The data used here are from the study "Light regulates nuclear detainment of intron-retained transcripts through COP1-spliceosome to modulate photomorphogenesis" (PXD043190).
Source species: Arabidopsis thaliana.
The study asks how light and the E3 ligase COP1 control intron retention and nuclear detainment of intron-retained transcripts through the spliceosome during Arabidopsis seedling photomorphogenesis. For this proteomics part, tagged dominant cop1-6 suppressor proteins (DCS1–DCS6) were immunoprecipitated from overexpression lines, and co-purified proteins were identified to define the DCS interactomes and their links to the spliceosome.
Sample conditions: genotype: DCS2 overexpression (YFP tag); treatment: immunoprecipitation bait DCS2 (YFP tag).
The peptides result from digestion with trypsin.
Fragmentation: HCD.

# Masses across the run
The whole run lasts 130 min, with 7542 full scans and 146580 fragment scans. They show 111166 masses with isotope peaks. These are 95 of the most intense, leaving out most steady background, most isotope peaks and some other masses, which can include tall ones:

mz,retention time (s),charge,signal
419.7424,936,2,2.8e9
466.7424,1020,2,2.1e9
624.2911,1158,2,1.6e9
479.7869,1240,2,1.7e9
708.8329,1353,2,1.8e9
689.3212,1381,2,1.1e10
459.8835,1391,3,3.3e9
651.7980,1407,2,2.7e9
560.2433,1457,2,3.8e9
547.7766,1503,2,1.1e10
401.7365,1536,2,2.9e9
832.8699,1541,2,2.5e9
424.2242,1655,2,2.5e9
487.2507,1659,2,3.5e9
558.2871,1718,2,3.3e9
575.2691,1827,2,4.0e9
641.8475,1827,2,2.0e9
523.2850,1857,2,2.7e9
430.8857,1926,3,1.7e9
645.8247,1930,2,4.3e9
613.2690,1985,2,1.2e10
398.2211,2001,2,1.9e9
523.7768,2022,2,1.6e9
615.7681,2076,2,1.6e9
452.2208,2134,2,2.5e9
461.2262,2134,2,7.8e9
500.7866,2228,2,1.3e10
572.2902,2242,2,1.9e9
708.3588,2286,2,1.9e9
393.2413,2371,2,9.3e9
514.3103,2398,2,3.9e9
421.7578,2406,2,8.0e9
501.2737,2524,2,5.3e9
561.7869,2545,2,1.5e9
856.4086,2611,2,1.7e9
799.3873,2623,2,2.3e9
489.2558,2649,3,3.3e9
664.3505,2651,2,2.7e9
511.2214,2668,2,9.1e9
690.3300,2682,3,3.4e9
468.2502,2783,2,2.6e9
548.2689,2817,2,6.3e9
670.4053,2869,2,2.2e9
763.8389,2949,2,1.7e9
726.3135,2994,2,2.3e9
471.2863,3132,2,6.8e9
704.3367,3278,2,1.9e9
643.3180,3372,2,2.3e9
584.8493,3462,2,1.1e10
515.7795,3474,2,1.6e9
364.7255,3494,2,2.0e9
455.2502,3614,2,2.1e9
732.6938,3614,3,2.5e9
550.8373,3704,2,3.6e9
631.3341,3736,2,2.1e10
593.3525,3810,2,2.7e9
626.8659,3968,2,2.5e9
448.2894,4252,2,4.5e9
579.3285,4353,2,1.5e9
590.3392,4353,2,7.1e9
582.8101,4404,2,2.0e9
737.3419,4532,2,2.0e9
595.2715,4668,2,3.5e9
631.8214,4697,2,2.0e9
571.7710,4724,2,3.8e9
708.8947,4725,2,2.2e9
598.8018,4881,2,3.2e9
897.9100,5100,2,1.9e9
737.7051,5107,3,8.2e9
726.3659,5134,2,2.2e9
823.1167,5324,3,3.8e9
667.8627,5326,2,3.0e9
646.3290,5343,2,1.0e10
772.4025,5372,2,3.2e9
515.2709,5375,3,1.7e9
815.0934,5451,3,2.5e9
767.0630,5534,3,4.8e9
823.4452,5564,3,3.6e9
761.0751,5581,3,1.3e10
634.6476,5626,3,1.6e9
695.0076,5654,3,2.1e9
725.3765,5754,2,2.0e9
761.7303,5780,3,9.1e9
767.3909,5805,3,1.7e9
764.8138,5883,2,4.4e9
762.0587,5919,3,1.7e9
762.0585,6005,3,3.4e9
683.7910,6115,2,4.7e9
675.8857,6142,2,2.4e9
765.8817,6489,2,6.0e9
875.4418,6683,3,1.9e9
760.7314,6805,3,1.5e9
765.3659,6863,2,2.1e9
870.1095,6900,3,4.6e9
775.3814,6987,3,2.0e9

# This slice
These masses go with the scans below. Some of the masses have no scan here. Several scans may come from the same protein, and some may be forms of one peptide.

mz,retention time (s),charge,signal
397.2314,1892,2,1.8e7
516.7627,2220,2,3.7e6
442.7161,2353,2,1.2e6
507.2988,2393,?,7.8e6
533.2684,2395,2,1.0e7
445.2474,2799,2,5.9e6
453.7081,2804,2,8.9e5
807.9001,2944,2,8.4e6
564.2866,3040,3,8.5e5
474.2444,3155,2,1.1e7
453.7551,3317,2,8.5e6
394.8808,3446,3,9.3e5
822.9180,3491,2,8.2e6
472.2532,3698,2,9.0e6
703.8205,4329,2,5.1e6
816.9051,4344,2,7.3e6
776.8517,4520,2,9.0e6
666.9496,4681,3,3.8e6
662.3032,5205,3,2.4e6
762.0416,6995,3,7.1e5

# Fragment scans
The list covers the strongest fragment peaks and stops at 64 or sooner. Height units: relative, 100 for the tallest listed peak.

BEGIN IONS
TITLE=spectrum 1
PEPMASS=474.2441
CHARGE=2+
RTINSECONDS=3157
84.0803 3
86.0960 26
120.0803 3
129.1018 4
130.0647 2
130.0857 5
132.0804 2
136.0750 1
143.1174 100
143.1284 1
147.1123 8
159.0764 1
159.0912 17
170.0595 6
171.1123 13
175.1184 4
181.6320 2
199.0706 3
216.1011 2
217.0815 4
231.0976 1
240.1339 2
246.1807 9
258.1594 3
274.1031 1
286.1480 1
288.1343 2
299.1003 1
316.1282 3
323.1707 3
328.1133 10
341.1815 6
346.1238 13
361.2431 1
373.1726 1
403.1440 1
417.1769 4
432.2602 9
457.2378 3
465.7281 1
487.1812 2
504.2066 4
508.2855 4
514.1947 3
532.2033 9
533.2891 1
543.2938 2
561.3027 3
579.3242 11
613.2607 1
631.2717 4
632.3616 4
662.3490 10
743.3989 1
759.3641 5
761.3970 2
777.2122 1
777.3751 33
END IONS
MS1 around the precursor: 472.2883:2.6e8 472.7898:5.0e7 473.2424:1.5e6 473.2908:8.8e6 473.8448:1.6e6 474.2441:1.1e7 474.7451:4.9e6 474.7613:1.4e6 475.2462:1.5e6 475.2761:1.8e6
Peptide candidates:
  GIDTEWVK [95%]
Peak assignments: imm K-NH3 84.0803; imm L/I 86.0960; y1-H2O 129.1018; y1-NH3 130.0857; a2 143.1174; y1 147.1123; imm W 159.0912; b2 171.1123; internal DT-H2O 199.0706; internal DT 217.0815; internal TE 231.0976; y2 246.1807; internal EW-CO 288.1343; internal EW 316.1282; internal DTE-H2O 328.1133; internal DTE 346.1238; internal TEW 417.1769; y3 432.2602; precursor-NH3^2 465.7281; internal DTEW 532.2033; y4-H2O 543.2938; y4 561.3027; y5 662.3490; y6-H2O 759.3641; y6 777.3751

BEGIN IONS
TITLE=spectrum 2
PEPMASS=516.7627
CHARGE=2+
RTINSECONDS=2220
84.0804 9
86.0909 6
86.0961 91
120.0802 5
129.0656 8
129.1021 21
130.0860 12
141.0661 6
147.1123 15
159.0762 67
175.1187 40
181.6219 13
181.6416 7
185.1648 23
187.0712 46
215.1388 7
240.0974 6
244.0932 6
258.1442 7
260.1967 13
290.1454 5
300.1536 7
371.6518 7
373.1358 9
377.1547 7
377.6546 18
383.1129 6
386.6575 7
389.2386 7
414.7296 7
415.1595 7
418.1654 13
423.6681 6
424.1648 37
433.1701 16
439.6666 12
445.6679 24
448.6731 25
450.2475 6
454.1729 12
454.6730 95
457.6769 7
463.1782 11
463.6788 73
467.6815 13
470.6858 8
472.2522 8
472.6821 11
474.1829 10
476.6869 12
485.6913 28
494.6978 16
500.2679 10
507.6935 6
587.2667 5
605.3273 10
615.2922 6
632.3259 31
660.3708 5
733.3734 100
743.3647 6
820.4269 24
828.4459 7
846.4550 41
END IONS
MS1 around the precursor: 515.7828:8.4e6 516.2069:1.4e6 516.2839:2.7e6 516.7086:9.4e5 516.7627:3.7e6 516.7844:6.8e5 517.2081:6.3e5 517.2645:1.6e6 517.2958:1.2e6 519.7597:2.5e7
Peptide candidates:
  DALTNEELK [99%]
Peak assignments: imm K-NH3 84.0804; imm L/I 86.0961; y1-H2O 129.1021; y1-NH3 130.0860; y1 147.1123; a2 159.0762; b2 187.0712; y2 260.1967; b3 300.1536; internal NEE 373.1358; y3 389.2386; y7-H2O^2 414.7296; y8-H2O^2 450.2475; internal TNEE 474.1829; y4-H2O 500.2679; y5-NH3 615.2922; y5 632.3259; y6 733.3734; y7-H2O 828.4459; y7 846.4550

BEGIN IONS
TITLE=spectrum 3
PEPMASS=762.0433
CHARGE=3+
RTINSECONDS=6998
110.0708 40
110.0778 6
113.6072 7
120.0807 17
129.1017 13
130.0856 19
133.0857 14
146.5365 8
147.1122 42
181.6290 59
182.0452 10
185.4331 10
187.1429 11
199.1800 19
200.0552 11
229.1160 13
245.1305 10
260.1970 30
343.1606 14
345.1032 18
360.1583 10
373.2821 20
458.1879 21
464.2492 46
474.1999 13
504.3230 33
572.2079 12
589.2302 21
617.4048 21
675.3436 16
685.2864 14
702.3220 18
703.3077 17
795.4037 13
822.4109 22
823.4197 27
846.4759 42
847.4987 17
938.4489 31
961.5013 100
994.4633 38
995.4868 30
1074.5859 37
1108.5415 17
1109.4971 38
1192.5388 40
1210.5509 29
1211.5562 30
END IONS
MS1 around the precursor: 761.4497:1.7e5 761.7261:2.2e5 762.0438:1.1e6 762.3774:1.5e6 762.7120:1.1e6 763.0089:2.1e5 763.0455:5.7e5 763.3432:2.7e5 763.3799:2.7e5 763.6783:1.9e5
Peptide candidates: no peptide assigned

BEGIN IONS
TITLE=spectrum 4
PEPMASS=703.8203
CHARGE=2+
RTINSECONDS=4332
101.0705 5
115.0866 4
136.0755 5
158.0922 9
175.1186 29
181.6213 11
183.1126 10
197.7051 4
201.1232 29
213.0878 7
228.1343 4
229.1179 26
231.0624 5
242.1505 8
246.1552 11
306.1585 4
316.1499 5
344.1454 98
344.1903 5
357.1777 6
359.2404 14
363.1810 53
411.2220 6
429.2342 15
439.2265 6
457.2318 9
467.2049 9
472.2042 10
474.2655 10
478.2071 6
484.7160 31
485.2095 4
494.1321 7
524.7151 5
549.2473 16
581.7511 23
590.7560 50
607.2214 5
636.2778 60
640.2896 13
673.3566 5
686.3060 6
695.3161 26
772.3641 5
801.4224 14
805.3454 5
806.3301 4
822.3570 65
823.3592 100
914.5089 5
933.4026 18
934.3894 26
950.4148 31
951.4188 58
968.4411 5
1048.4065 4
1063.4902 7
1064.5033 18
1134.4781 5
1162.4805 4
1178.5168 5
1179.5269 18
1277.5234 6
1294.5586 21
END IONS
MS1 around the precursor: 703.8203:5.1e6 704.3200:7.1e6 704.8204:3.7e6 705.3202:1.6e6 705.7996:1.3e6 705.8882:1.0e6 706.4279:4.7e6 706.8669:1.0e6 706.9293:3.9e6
Peptide candidates:
  IDDLQWSADGMR [99%]
Peak assignments: imm Q 101.0705; y1-NH3 158.0922; y1 175.1186; a2 201.1232; b2 229.1179; internal DD 231.0624; internal LQ 242.1505; y2 306.1585; a3 316.1499; b3 344.1454; internal DLQ 357.1777; y3 363.1810; a4 429.2342; b4 457.2318; internal DDLQ 472.2042; y4 478.2071; y5 549.2473; y6 636.2778; precursor-NH3^2 695.3161; y7 822.3570; y8 950.4148; y9 1063.4902; y10 1178.5168

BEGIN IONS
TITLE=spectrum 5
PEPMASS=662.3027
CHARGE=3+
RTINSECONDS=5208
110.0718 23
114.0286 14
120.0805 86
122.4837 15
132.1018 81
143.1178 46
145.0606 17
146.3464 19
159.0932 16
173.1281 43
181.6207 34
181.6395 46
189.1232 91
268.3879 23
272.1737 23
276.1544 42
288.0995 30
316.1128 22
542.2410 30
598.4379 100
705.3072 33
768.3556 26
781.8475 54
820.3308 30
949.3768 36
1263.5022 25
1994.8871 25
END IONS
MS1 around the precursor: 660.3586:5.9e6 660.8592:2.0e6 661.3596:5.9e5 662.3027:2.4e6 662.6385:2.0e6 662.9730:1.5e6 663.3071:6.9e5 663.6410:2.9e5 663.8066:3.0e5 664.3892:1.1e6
Peptide candidates:
  SSMVHYDEKGEEGLFSGL [90%]
Peak assignments: imm H 110.0718; imm F 120.0805; y1 132.1018; internal SG 145.0606; y2 189.1232; y3 276.1544; b3-H2O 288.0995; internal GEE 316.1128; b5 542.2410; b6 705.3072; b14^2 781.8475; b7 820.3308; b8 949.3768

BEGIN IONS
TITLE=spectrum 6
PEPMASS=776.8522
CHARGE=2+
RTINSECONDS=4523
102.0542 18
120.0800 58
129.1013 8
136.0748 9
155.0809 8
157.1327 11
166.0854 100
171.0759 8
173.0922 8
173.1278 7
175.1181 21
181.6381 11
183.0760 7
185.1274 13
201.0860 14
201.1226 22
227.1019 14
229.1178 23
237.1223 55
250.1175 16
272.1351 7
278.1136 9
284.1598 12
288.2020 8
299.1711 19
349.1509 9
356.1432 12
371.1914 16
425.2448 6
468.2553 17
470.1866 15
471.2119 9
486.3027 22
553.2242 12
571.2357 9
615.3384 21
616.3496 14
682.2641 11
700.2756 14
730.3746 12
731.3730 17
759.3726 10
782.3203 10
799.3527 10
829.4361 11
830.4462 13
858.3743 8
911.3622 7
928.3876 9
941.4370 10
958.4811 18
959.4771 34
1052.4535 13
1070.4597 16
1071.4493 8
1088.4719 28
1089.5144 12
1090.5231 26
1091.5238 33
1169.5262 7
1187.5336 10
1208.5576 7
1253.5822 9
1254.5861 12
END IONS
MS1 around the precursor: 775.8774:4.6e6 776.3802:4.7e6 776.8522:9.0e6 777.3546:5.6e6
Peptide candidates:
  LSTSPEENTEVEAF [90%]
Peak assignments: imm E 102.0542; imm F 120.0800; y1 166.0854; a2 173.1278; b2 201.1226; y2 237.1223; b3-H2O 284.1598; internal PEE 356.1432; b4-H2O 371.1914; internal PEEN 470.1866; internal PEENT 571.2357; internal PEENTE 700.2756; b8 858.3743; b10-H2O 1070.4597; b10-NH3 1071.4493; b10 1088.4719; b11-H2O 1169.5262; b11 1187.5336

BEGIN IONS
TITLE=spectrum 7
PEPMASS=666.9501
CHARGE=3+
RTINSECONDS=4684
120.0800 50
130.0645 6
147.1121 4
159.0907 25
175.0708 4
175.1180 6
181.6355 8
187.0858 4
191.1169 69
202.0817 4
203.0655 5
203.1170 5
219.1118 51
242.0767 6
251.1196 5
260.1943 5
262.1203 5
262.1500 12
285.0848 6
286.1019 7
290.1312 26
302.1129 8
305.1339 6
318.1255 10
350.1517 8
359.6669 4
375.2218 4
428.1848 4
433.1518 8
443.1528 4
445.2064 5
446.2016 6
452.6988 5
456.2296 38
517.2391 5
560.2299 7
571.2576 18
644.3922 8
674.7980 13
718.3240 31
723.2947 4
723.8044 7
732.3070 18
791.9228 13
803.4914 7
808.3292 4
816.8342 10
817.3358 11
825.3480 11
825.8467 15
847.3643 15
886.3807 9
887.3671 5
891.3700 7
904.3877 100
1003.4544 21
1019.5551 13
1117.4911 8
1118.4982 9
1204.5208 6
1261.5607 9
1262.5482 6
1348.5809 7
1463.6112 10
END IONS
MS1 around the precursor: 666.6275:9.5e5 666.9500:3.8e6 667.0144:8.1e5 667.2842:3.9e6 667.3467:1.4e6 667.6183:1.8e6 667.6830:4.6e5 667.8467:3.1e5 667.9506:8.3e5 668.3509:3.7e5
Peptide candidates:
  AFMWDSGSNVGEFDGHSR [99%]
Peak assignments: imm F 120.0800; imm W 159.0907; internal DS-CO 175.0708; y1 175.1180; a2 191.1169; internal SN 202.0817; internal DS 203.0655; b2 219.1118; y2 262.1500; internal MW-CO 290.1312; internal WD 302.1129; internal MW 318.1255; b3 350.1517; y6^2 359.6669; internal MWD 433.1518; y8^2 452.6988; y4 456.2296; y5 571.2576; y13^2 674.7980; y6 718.3240; y14^2 732.3070; y15-NH3^2 816.8342; y15-NH3^2 M+1 817.3358; y15^2 825.3480; y15^2 M+1 825.8467; y7 847.3643; y8-H2O 886.3807; y8-NH3 887.3671; y8 904.3877; y9 1003.4544; y10 1117.4911; y10 M+1 1118.4982; y11 1204.5208; y12 1261.5607; y13 1348.5809; y14 1463.6112

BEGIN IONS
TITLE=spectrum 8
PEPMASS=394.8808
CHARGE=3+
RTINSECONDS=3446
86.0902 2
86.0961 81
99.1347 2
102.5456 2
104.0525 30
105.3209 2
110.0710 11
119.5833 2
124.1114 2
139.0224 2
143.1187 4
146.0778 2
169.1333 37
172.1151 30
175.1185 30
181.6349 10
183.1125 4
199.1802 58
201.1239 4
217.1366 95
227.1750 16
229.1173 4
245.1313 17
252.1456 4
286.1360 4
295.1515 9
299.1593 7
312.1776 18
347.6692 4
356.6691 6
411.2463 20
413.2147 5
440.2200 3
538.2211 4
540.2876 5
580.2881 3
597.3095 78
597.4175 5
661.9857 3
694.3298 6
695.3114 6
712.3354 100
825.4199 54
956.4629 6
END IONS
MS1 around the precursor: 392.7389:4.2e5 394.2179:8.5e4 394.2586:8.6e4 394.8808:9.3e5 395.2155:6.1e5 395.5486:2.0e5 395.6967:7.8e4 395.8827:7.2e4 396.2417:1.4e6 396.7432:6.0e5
Peptide candidates:
  LLMLDGEVHR [99%]
Peak assignments: imm L/I 86.0961; imm M 104.0525; imm H 110.0710; y1 175.1185; a2 199.1802; internal LD-CO 201.1239; internal LM-CO 217.1366; b2 227.1750; internal LD 229.1173; internal LM 245.1313; y2-NH3 295.1515; y5^2 299.1593; y2 312.1776; y6-H2O^2 347.6692; y6^2 356.6691; y3 411.2463; y7^2 413.2147; y4 540.2876; y5-NH3 580.2881; y5 597.3095; y6-H2O 694.3298; y6-NH3 695.3114; y6 712.3354; y7 825.4199; y8 956.4629

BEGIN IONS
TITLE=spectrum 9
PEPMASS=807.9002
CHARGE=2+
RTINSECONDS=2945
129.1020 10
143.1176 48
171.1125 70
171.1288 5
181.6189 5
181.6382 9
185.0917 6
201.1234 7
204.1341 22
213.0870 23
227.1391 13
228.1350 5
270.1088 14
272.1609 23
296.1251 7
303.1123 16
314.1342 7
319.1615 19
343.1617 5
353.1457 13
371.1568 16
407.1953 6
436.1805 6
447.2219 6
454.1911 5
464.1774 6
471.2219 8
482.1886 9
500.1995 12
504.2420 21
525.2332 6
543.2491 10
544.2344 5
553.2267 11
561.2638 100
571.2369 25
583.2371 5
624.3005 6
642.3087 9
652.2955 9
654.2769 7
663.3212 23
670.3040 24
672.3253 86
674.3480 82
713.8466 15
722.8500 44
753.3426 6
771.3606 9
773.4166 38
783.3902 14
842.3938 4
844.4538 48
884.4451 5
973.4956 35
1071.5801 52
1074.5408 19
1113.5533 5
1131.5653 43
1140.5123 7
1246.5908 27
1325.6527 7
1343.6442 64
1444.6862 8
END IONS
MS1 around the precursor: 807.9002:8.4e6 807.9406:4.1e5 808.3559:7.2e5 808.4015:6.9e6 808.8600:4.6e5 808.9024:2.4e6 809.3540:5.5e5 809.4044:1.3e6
Peptide candidates:
  AVTPDGTEAVIGGQDGK [99%]
Peak assignments: y1-H2O 129.1020; a2 143.1176; b2 171.1125; internal PD-CO 185.0917; internal VT 201.1234; y2 204.1341; internal PD 213.0870; internal IGG 228.1350; internal PDG 270.1088; b3 272.1609; internal TPD-H2O 296.1251; internal TPD 314.1342; y3 319.1615; internal TPDG 371.1568; y4 447.2219; internal PDGTE 500.1995; y5 504.2420; y6-H2O 543.2491; y6-NH3 544.2344; y6 561.2638; internal PDGTEA 571.2369; b7-H2O 624.3005; b7 642.3087; y14-H2O^2 663.3212; y14^2 672.3253; y7 674.3480; y15-H2O^2 713.8466; y15^2 722.8500; b8-H2O 753.3426; y8 773.4166; b9 842.3938; y9 844.4538; y10 973.4956; y11 1074.5408; y12-H2O 1113.5533; y12 1131.5653; y13 1246.5908; y14 1343.6442; y15 1444.6862

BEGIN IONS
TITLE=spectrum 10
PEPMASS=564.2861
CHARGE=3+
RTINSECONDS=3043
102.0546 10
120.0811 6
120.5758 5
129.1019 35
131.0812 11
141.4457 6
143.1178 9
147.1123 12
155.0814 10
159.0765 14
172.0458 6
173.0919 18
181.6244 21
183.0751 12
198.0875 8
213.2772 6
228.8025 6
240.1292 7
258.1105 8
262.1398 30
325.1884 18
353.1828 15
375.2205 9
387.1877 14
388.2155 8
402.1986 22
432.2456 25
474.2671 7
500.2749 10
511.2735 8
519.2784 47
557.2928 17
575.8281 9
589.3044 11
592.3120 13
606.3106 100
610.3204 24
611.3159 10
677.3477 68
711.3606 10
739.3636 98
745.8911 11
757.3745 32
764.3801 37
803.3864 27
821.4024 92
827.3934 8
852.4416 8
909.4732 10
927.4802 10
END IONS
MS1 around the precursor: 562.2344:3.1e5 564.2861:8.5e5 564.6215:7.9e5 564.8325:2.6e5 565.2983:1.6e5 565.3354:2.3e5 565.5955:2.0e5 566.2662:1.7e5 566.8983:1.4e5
Peptide candidates:
  EAGLKEEIGSASSGIDK [99%]
Peak assignments: a1 102.0546; y1-H2O 129.1019; internal SA-CO 131.0812; y1 147.1123; internal SA 159.0765; a2 173.0919; b2-H2O 183.0751; b3 258.1105; y2 262.1398; b4-H2O 353.1828; y3 375.2205; internal KEE 387.1877; y9-H2O^2 402.1986; y4 432.2456; internal LKEE 500.2749; y5 519.2784; y6 606.3106; b6-H2O 610.3204; y7 677.3477; b7-H2O 739.3636; y15^2 745.8911; b7 757.3745; y8 764.3801; y9-H2O 803.3864; y9 821.4024; b8-H2O 852.4416; b9-H2O 909.4732; b9 927.4802

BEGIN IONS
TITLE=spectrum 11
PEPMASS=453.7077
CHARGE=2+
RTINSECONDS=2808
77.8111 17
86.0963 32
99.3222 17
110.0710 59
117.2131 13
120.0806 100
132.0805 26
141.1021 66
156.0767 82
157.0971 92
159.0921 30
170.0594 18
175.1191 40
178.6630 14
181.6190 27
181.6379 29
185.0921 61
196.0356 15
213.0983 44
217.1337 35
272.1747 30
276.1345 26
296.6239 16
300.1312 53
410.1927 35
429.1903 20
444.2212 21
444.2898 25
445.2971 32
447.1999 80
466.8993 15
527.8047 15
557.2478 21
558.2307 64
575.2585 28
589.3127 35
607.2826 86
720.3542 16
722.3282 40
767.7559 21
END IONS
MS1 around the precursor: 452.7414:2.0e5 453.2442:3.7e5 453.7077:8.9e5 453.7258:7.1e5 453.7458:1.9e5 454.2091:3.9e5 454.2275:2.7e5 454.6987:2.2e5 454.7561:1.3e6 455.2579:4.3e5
Peptide candidates:
  SPFQFSGH [99%]
Peak assignments: imm H 110.0710; imm F 120.0806; y1 156.0767; a2 157.0971; b2 185.0921; y2 213.0983; internal FQ 276.1345; y3 300.1312; y7^2 410.1927; y4-H2O 429.1903; y4 447.1999; y5-H2O 557.2478; y5-NH3 558.2307; y5 575.2585; b5 607.2826; y6 722.3282

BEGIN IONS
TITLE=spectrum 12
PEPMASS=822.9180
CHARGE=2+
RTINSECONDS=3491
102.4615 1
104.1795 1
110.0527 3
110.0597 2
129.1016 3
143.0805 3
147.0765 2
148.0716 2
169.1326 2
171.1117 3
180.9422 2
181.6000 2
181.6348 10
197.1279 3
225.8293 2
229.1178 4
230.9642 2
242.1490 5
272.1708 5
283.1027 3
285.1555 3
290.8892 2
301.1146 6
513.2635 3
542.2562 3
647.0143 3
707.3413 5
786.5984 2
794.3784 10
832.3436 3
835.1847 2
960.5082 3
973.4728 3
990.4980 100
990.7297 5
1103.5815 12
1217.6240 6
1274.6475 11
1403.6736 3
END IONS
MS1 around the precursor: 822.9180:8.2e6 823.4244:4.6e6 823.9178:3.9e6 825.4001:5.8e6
Peptide candidates:
  AAVEGNLPVSGQYSPR [99%]
Peak assignments: b2 143.0805; internal PV-CO 169.1326; internal AV 171.1117; internal PV 197.1279; internal VE 229.1178; b3 242.1490; y2 272.1708; internal EGN-H2O 283.1027; internal GNL 285.1555; internal EGN 301.1146; b6 542.2562; y6 707.3413; y7 794.3784; y9-NH3 973.4728; y9 990.4980; y10 1103.5815; y11 1217.6240; y12 1274.6475

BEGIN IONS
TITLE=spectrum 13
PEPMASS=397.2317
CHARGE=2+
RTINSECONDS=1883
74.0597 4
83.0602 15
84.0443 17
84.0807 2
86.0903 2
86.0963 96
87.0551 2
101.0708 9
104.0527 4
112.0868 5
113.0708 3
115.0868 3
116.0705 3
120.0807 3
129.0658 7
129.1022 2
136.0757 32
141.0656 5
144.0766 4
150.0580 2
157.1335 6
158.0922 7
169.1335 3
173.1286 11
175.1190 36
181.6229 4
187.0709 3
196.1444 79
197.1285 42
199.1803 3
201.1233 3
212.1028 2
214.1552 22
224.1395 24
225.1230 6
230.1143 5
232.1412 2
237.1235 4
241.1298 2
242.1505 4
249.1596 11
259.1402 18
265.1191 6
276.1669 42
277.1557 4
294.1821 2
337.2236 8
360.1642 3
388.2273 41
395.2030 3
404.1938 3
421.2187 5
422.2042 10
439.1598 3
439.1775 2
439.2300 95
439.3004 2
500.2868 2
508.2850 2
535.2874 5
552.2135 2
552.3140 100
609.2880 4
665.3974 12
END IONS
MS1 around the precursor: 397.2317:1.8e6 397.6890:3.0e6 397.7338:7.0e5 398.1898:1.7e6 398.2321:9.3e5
Peptide candidates:
  AGILYTR [25%]
  AGIYLTR [5%]
The order of two neighbouring residues is in doubt.
Peak assignments (best match): imm T 74.0597; imm L/I 86.0963; a2 101.0708; imm R-NH3 112.0868; b2 129.0658; imm Y 136.0757; y1-NH3 158.0922; y1 175.1190; a3 214.1552; b3-H2O 224.1395; internal YT-CO 237.1235; b3 242.1505; internal LY-CO 249.1596; y2-NH3 259.1402; internal YT 265.1191; y2 276.1669; internal LY 277.1557; b4-H2O 337.2236; precursor-H2O^2 388.2273; y3-H2O 421.2187; y3-NH3 422.2042; y3 439.2300; b5-H2O 500.2868; y4-NH3 535.2874; y4 552.3140; y5 665.3974

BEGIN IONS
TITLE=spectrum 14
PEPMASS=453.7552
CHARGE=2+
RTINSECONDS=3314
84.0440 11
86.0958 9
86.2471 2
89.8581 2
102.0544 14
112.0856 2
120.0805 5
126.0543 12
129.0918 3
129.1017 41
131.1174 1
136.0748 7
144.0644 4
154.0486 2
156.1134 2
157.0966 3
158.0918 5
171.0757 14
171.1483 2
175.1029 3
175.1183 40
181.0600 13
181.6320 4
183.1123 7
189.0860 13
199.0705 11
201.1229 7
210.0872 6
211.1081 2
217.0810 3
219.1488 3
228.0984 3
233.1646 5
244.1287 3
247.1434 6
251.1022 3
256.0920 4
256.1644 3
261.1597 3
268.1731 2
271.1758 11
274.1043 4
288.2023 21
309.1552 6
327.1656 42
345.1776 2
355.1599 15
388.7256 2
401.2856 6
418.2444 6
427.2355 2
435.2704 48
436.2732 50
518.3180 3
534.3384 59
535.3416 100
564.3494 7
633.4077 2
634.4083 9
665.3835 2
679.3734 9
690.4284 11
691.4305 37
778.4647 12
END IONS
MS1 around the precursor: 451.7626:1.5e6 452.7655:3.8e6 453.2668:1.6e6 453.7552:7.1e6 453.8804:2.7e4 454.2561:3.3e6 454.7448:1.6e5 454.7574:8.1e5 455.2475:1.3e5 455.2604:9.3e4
Peptide candidates:
  ESGVVFLR [99%]
Peak assignments: imm E-H2O 84.0440; imm L/I 86.0958; a1 102.0544; imm R-NH3 112.0856; imm F 120.0805; y1-NH3 158.0918; y1 175.1183; a2 189.0860; b2-H2O 199.0705; b2 217.0810; internal SGV 244.1287; b3-H2O 256.0920; internal GVV 256.1644; y2-NH3 271.1758; b3 274.1043; y2 288.2023; b4-H2O 355.1599; y3-NH3 418.2444; y3 435.2704; y4 534.3384; y5 633.4077; y6 690.4284

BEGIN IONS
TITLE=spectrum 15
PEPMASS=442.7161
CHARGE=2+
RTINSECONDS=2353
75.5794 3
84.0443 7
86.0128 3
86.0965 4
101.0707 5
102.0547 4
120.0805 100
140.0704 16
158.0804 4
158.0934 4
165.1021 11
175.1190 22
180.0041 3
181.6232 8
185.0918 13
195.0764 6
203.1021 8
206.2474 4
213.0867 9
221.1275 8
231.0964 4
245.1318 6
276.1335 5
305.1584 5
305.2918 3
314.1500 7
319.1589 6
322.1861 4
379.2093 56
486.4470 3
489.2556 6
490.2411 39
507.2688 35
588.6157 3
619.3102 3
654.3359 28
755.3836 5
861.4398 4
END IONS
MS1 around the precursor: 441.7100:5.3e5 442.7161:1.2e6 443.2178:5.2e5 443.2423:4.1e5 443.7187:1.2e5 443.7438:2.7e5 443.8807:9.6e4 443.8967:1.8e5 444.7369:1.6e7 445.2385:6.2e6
Peptide candidates:
  ETFQGFR [99%]
Peak assignments: imm E-H2O 84.0443; imm Q 101.0707; a1 102.0547; imm F 120.0805; y1-NH3 158.0934; y1 175.1190; a2 203.1021; b2-H2O 213.0867; b2 231.0964; internal FQ 276.1335; y2-NH3 305.1584; y5-NH3^2 319.1589; y2 322.1861; y3 379.2093; y4-H2O 489.2556; y4-NH3 490.2411; y4 507.2688; y5 654.3359; y6 755.3836

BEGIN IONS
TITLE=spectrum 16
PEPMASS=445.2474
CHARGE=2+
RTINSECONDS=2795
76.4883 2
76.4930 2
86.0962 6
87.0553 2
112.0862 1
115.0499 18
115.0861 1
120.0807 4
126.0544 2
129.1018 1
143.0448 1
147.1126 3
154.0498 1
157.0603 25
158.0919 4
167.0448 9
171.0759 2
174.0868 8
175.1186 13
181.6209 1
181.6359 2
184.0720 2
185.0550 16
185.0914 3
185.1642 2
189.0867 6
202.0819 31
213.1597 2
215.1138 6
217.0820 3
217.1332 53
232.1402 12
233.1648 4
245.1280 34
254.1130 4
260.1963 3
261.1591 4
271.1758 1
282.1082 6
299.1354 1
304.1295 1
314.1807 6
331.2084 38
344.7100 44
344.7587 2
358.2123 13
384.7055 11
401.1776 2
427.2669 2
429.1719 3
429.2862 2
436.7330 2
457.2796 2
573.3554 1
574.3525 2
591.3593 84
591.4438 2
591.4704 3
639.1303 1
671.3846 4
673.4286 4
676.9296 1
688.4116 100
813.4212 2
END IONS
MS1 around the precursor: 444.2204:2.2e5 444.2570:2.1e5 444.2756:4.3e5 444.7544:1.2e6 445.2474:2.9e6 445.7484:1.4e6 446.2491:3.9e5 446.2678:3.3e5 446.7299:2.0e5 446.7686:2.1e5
Peptide candidates:
  SNPFIVGR [50%]
  SNPFLVGR [50%]
The I/L forms fit the peaks equally well.
Peak assignments (best match): imm L/I 86.0962; imm N 87.0553; imm R-NH3 112.0862; imm F 120.0807; y1-NH3 158.0919; a2 174.0868; y1 175.1186; b2-H2O 184.0720; b2-NH3 185.0550; internal IV-CO 185.1642; b2 202.0819; internal IV 213.1597; y2-NH3 215.1138; internal PF-CO 217.1332; y2 232.1402; internal FI-CO 233.1648; internal PF 245.1280; internal FI 261.1591; b3-NH3 282.1082; b3 299.1354; y3-NH3 314.1807; y3 331.2084; y6^2 344.7100; internal PFI 358.2123; y4-NH3 427.2669; b4-NH3 429.1719; precursor-NH3^2 436.7330; internal PFIV 457.2796; y5 591.3593; y6-NH3 671.3846; y6 688.4116

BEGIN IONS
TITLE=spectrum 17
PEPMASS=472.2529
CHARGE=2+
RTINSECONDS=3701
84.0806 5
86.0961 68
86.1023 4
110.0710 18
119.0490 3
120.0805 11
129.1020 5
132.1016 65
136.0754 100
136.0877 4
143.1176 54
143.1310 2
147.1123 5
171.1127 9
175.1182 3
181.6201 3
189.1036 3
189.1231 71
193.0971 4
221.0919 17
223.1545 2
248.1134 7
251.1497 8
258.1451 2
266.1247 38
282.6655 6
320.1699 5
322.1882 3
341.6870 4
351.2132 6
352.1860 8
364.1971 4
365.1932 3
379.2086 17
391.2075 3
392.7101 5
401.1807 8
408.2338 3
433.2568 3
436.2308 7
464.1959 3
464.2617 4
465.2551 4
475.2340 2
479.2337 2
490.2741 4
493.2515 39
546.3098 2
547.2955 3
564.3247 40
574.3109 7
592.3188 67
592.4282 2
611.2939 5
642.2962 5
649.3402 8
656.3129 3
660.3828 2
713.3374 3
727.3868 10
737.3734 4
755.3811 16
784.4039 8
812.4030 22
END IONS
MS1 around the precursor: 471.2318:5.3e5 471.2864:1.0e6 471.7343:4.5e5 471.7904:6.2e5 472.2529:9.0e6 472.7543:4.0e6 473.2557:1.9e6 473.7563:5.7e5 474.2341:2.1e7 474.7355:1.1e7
Peptide candidates:
  GAHLGGVYGL [99%]
Peak assignments: imm L/I 86.0961; imm H 110.0710; y1 132.1016; imm Y 136.0754; y2-H2O 171.1127; y2 189.1231; internal YG-CO 193.0971; internal YG 221.0919; internal HL-CO 223.1545; b3-H2O 248.1134; internal HL 251.1497; b3 266.1247; internal AHL 322.1882; a4 351.2132; y3 352.1860; internal HLGG 365.1932; b4 379.2086; a5 408.2338; b5 436.2308; a6 465.2551; b6 493.2515; a7 564.3247; b7-H2O 574.3109; b7 592.3188; a8 727.3868; b8-H2O 737.3734; b8 755.3811; a9 784.4039; b9 812.4030

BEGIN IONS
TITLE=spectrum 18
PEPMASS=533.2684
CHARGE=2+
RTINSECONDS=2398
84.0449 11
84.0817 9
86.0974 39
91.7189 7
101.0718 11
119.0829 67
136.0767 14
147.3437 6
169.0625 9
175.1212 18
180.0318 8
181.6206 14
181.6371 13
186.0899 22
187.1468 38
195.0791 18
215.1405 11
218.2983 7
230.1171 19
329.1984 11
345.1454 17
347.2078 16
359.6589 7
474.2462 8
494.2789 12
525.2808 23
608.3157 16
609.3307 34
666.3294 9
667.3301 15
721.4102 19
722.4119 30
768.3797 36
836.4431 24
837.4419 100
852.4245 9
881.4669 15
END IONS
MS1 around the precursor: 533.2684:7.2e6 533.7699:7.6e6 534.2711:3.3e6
Peptide candidates:
  TQDLNFTAR [80%]
  TQDLNFATR [10%]
The evidence is split between these peptides.
Peak assignments (best match): imm Q-NH3 84.0449; imm L/I 86.0974; imm Q 101.0718; y1 175.1212; b2 230.1171; y3-H2O 329.1984; b3 345.1454; y3 347.2078; y4 494.2789; y6 721.4102; y7 836.4431

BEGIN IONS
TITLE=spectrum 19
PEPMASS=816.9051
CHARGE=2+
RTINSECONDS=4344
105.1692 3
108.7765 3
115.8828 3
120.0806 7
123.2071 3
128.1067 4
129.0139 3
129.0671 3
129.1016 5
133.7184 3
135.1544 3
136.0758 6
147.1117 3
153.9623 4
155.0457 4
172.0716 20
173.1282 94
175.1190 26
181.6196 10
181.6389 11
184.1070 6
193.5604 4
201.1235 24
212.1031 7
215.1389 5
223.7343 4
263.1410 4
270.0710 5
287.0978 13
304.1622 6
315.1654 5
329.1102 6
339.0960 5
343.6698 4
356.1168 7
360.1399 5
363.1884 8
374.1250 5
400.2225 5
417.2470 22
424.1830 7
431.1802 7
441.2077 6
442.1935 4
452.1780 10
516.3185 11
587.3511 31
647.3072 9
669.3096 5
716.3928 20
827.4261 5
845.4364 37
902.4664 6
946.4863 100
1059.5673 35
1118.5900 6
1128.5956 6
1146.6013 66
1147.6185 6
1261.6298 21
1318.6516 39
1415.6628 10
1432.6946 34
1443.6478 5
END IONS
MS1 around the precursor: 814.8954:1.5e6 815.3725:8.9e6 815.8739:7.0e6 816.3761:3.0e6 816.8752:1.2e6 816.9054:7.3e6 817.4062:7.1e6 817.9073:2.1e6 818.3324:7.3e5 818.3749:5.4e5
Peptide candidates:
  SINGDSLTEEAVLER [99%]
Peak assignments: internal NG 172.0716; a2 173.1282; y1 175.1190; b2 201.1235; internal LT 215.1389; internal NGD 287.0978; y2 304.1622; b3 315.1654; internal TEE 360.1399; y3-NH3 400.2225; y3 417.2470; internal TEEA 431.1802; y4 516.3185; y5 587.3511; y6 716.3928; y7-H2O 827.4261; y7 845.4364; y8 946.4863; y9 1059.5673; y10-H2O 1128.5956; y10 1146.6013; y11 1261.6298; y12 1318.6516; y13-NH3 1415.6628; y13 1432.6946

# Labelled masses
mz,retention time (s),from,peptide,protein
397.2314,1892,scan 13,AGILYTR (only a guess),-
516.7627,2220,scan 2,DALTNEELK,PXG4
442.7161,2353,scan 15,ETFQGFR,PXG4 (or a close relative)
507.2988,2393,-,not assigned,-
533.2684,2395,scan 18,TQDLNFTAR (uncertain),-
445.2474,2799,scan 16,SNPFIVGR (I or L uncertain),ASB1 (or a close relative)
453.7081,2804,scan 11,SPFQFSGH,AIP1-2
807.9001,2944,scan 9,AVTPDGTEAVIGGQDGK,AIP1-2
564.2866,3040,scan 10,EAGLKEEIGSASSGIDK,PGD1
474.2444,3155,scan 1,GIDTEWVK,At4g02530
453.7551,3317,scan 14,ESGVVFLR,AIP1-2
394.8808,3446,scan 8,LLMLDGEVHR,RECA
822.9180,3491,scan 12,AAVEGNLPVSGQYSPR,PGD1
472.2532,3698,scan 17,GAHLGGVYGL,AIP1-2
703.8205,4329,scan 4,IDDLQWSADGMR,AIP1-2
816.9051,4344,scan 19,SINGDSLTEEAVLER,AIP1-2
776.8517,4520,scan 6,LSTSPEENTEVEAF,At4g02530
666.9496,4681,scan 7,AFMWDSGSNVGEFDGHSR,AIP1-2
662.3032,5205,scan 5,SSMVHYDEKGEEGLFSGL,ASB1 (or a close relative)
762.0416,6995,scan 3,not assigned,-

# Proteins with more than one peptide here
- Scans 1 and 6: 2 peptides of Thylakoid lumenal 16.5 kDa protein, chloroplastic (At4g02530, O22773). These scans cover residues 141-148 and 157-170 of its 216 residues.
- Scans 2 and 15: 2 peptides of Probable peroxygenase 4 (PXG4, Q9CAB7). These scans cover residues 38-44 and 121-129 of its 195 residues. 1 of the peptides could also come from a close relative.
- Scans 4, 7, 9, 11, 14, 17 and 19: 7 peptides of Actin-interacting protein 1-2 (AIP1-2, Q9LV35). These scans cover residues 102-113, 128-145, 316-323, 429-436, 454-470, 475-489 and 575-584 of its 609 residues.
- Scans 5 and 16: 2 peptides of Anthranilate synthase beta subunit 1, chloroplastic (ASB1, Q42565). These scans cover residues 178-203 of its 276 residues. Each could also come from a close relative.
- Scans 10 and 12: 2 peptides of 6-phosphogluconate dehydrogenase, decarboxylating 1, chloroplastic (PGD1, Q9SH69). These scans cover residues 49-64 and 311-327 of its 487 residues.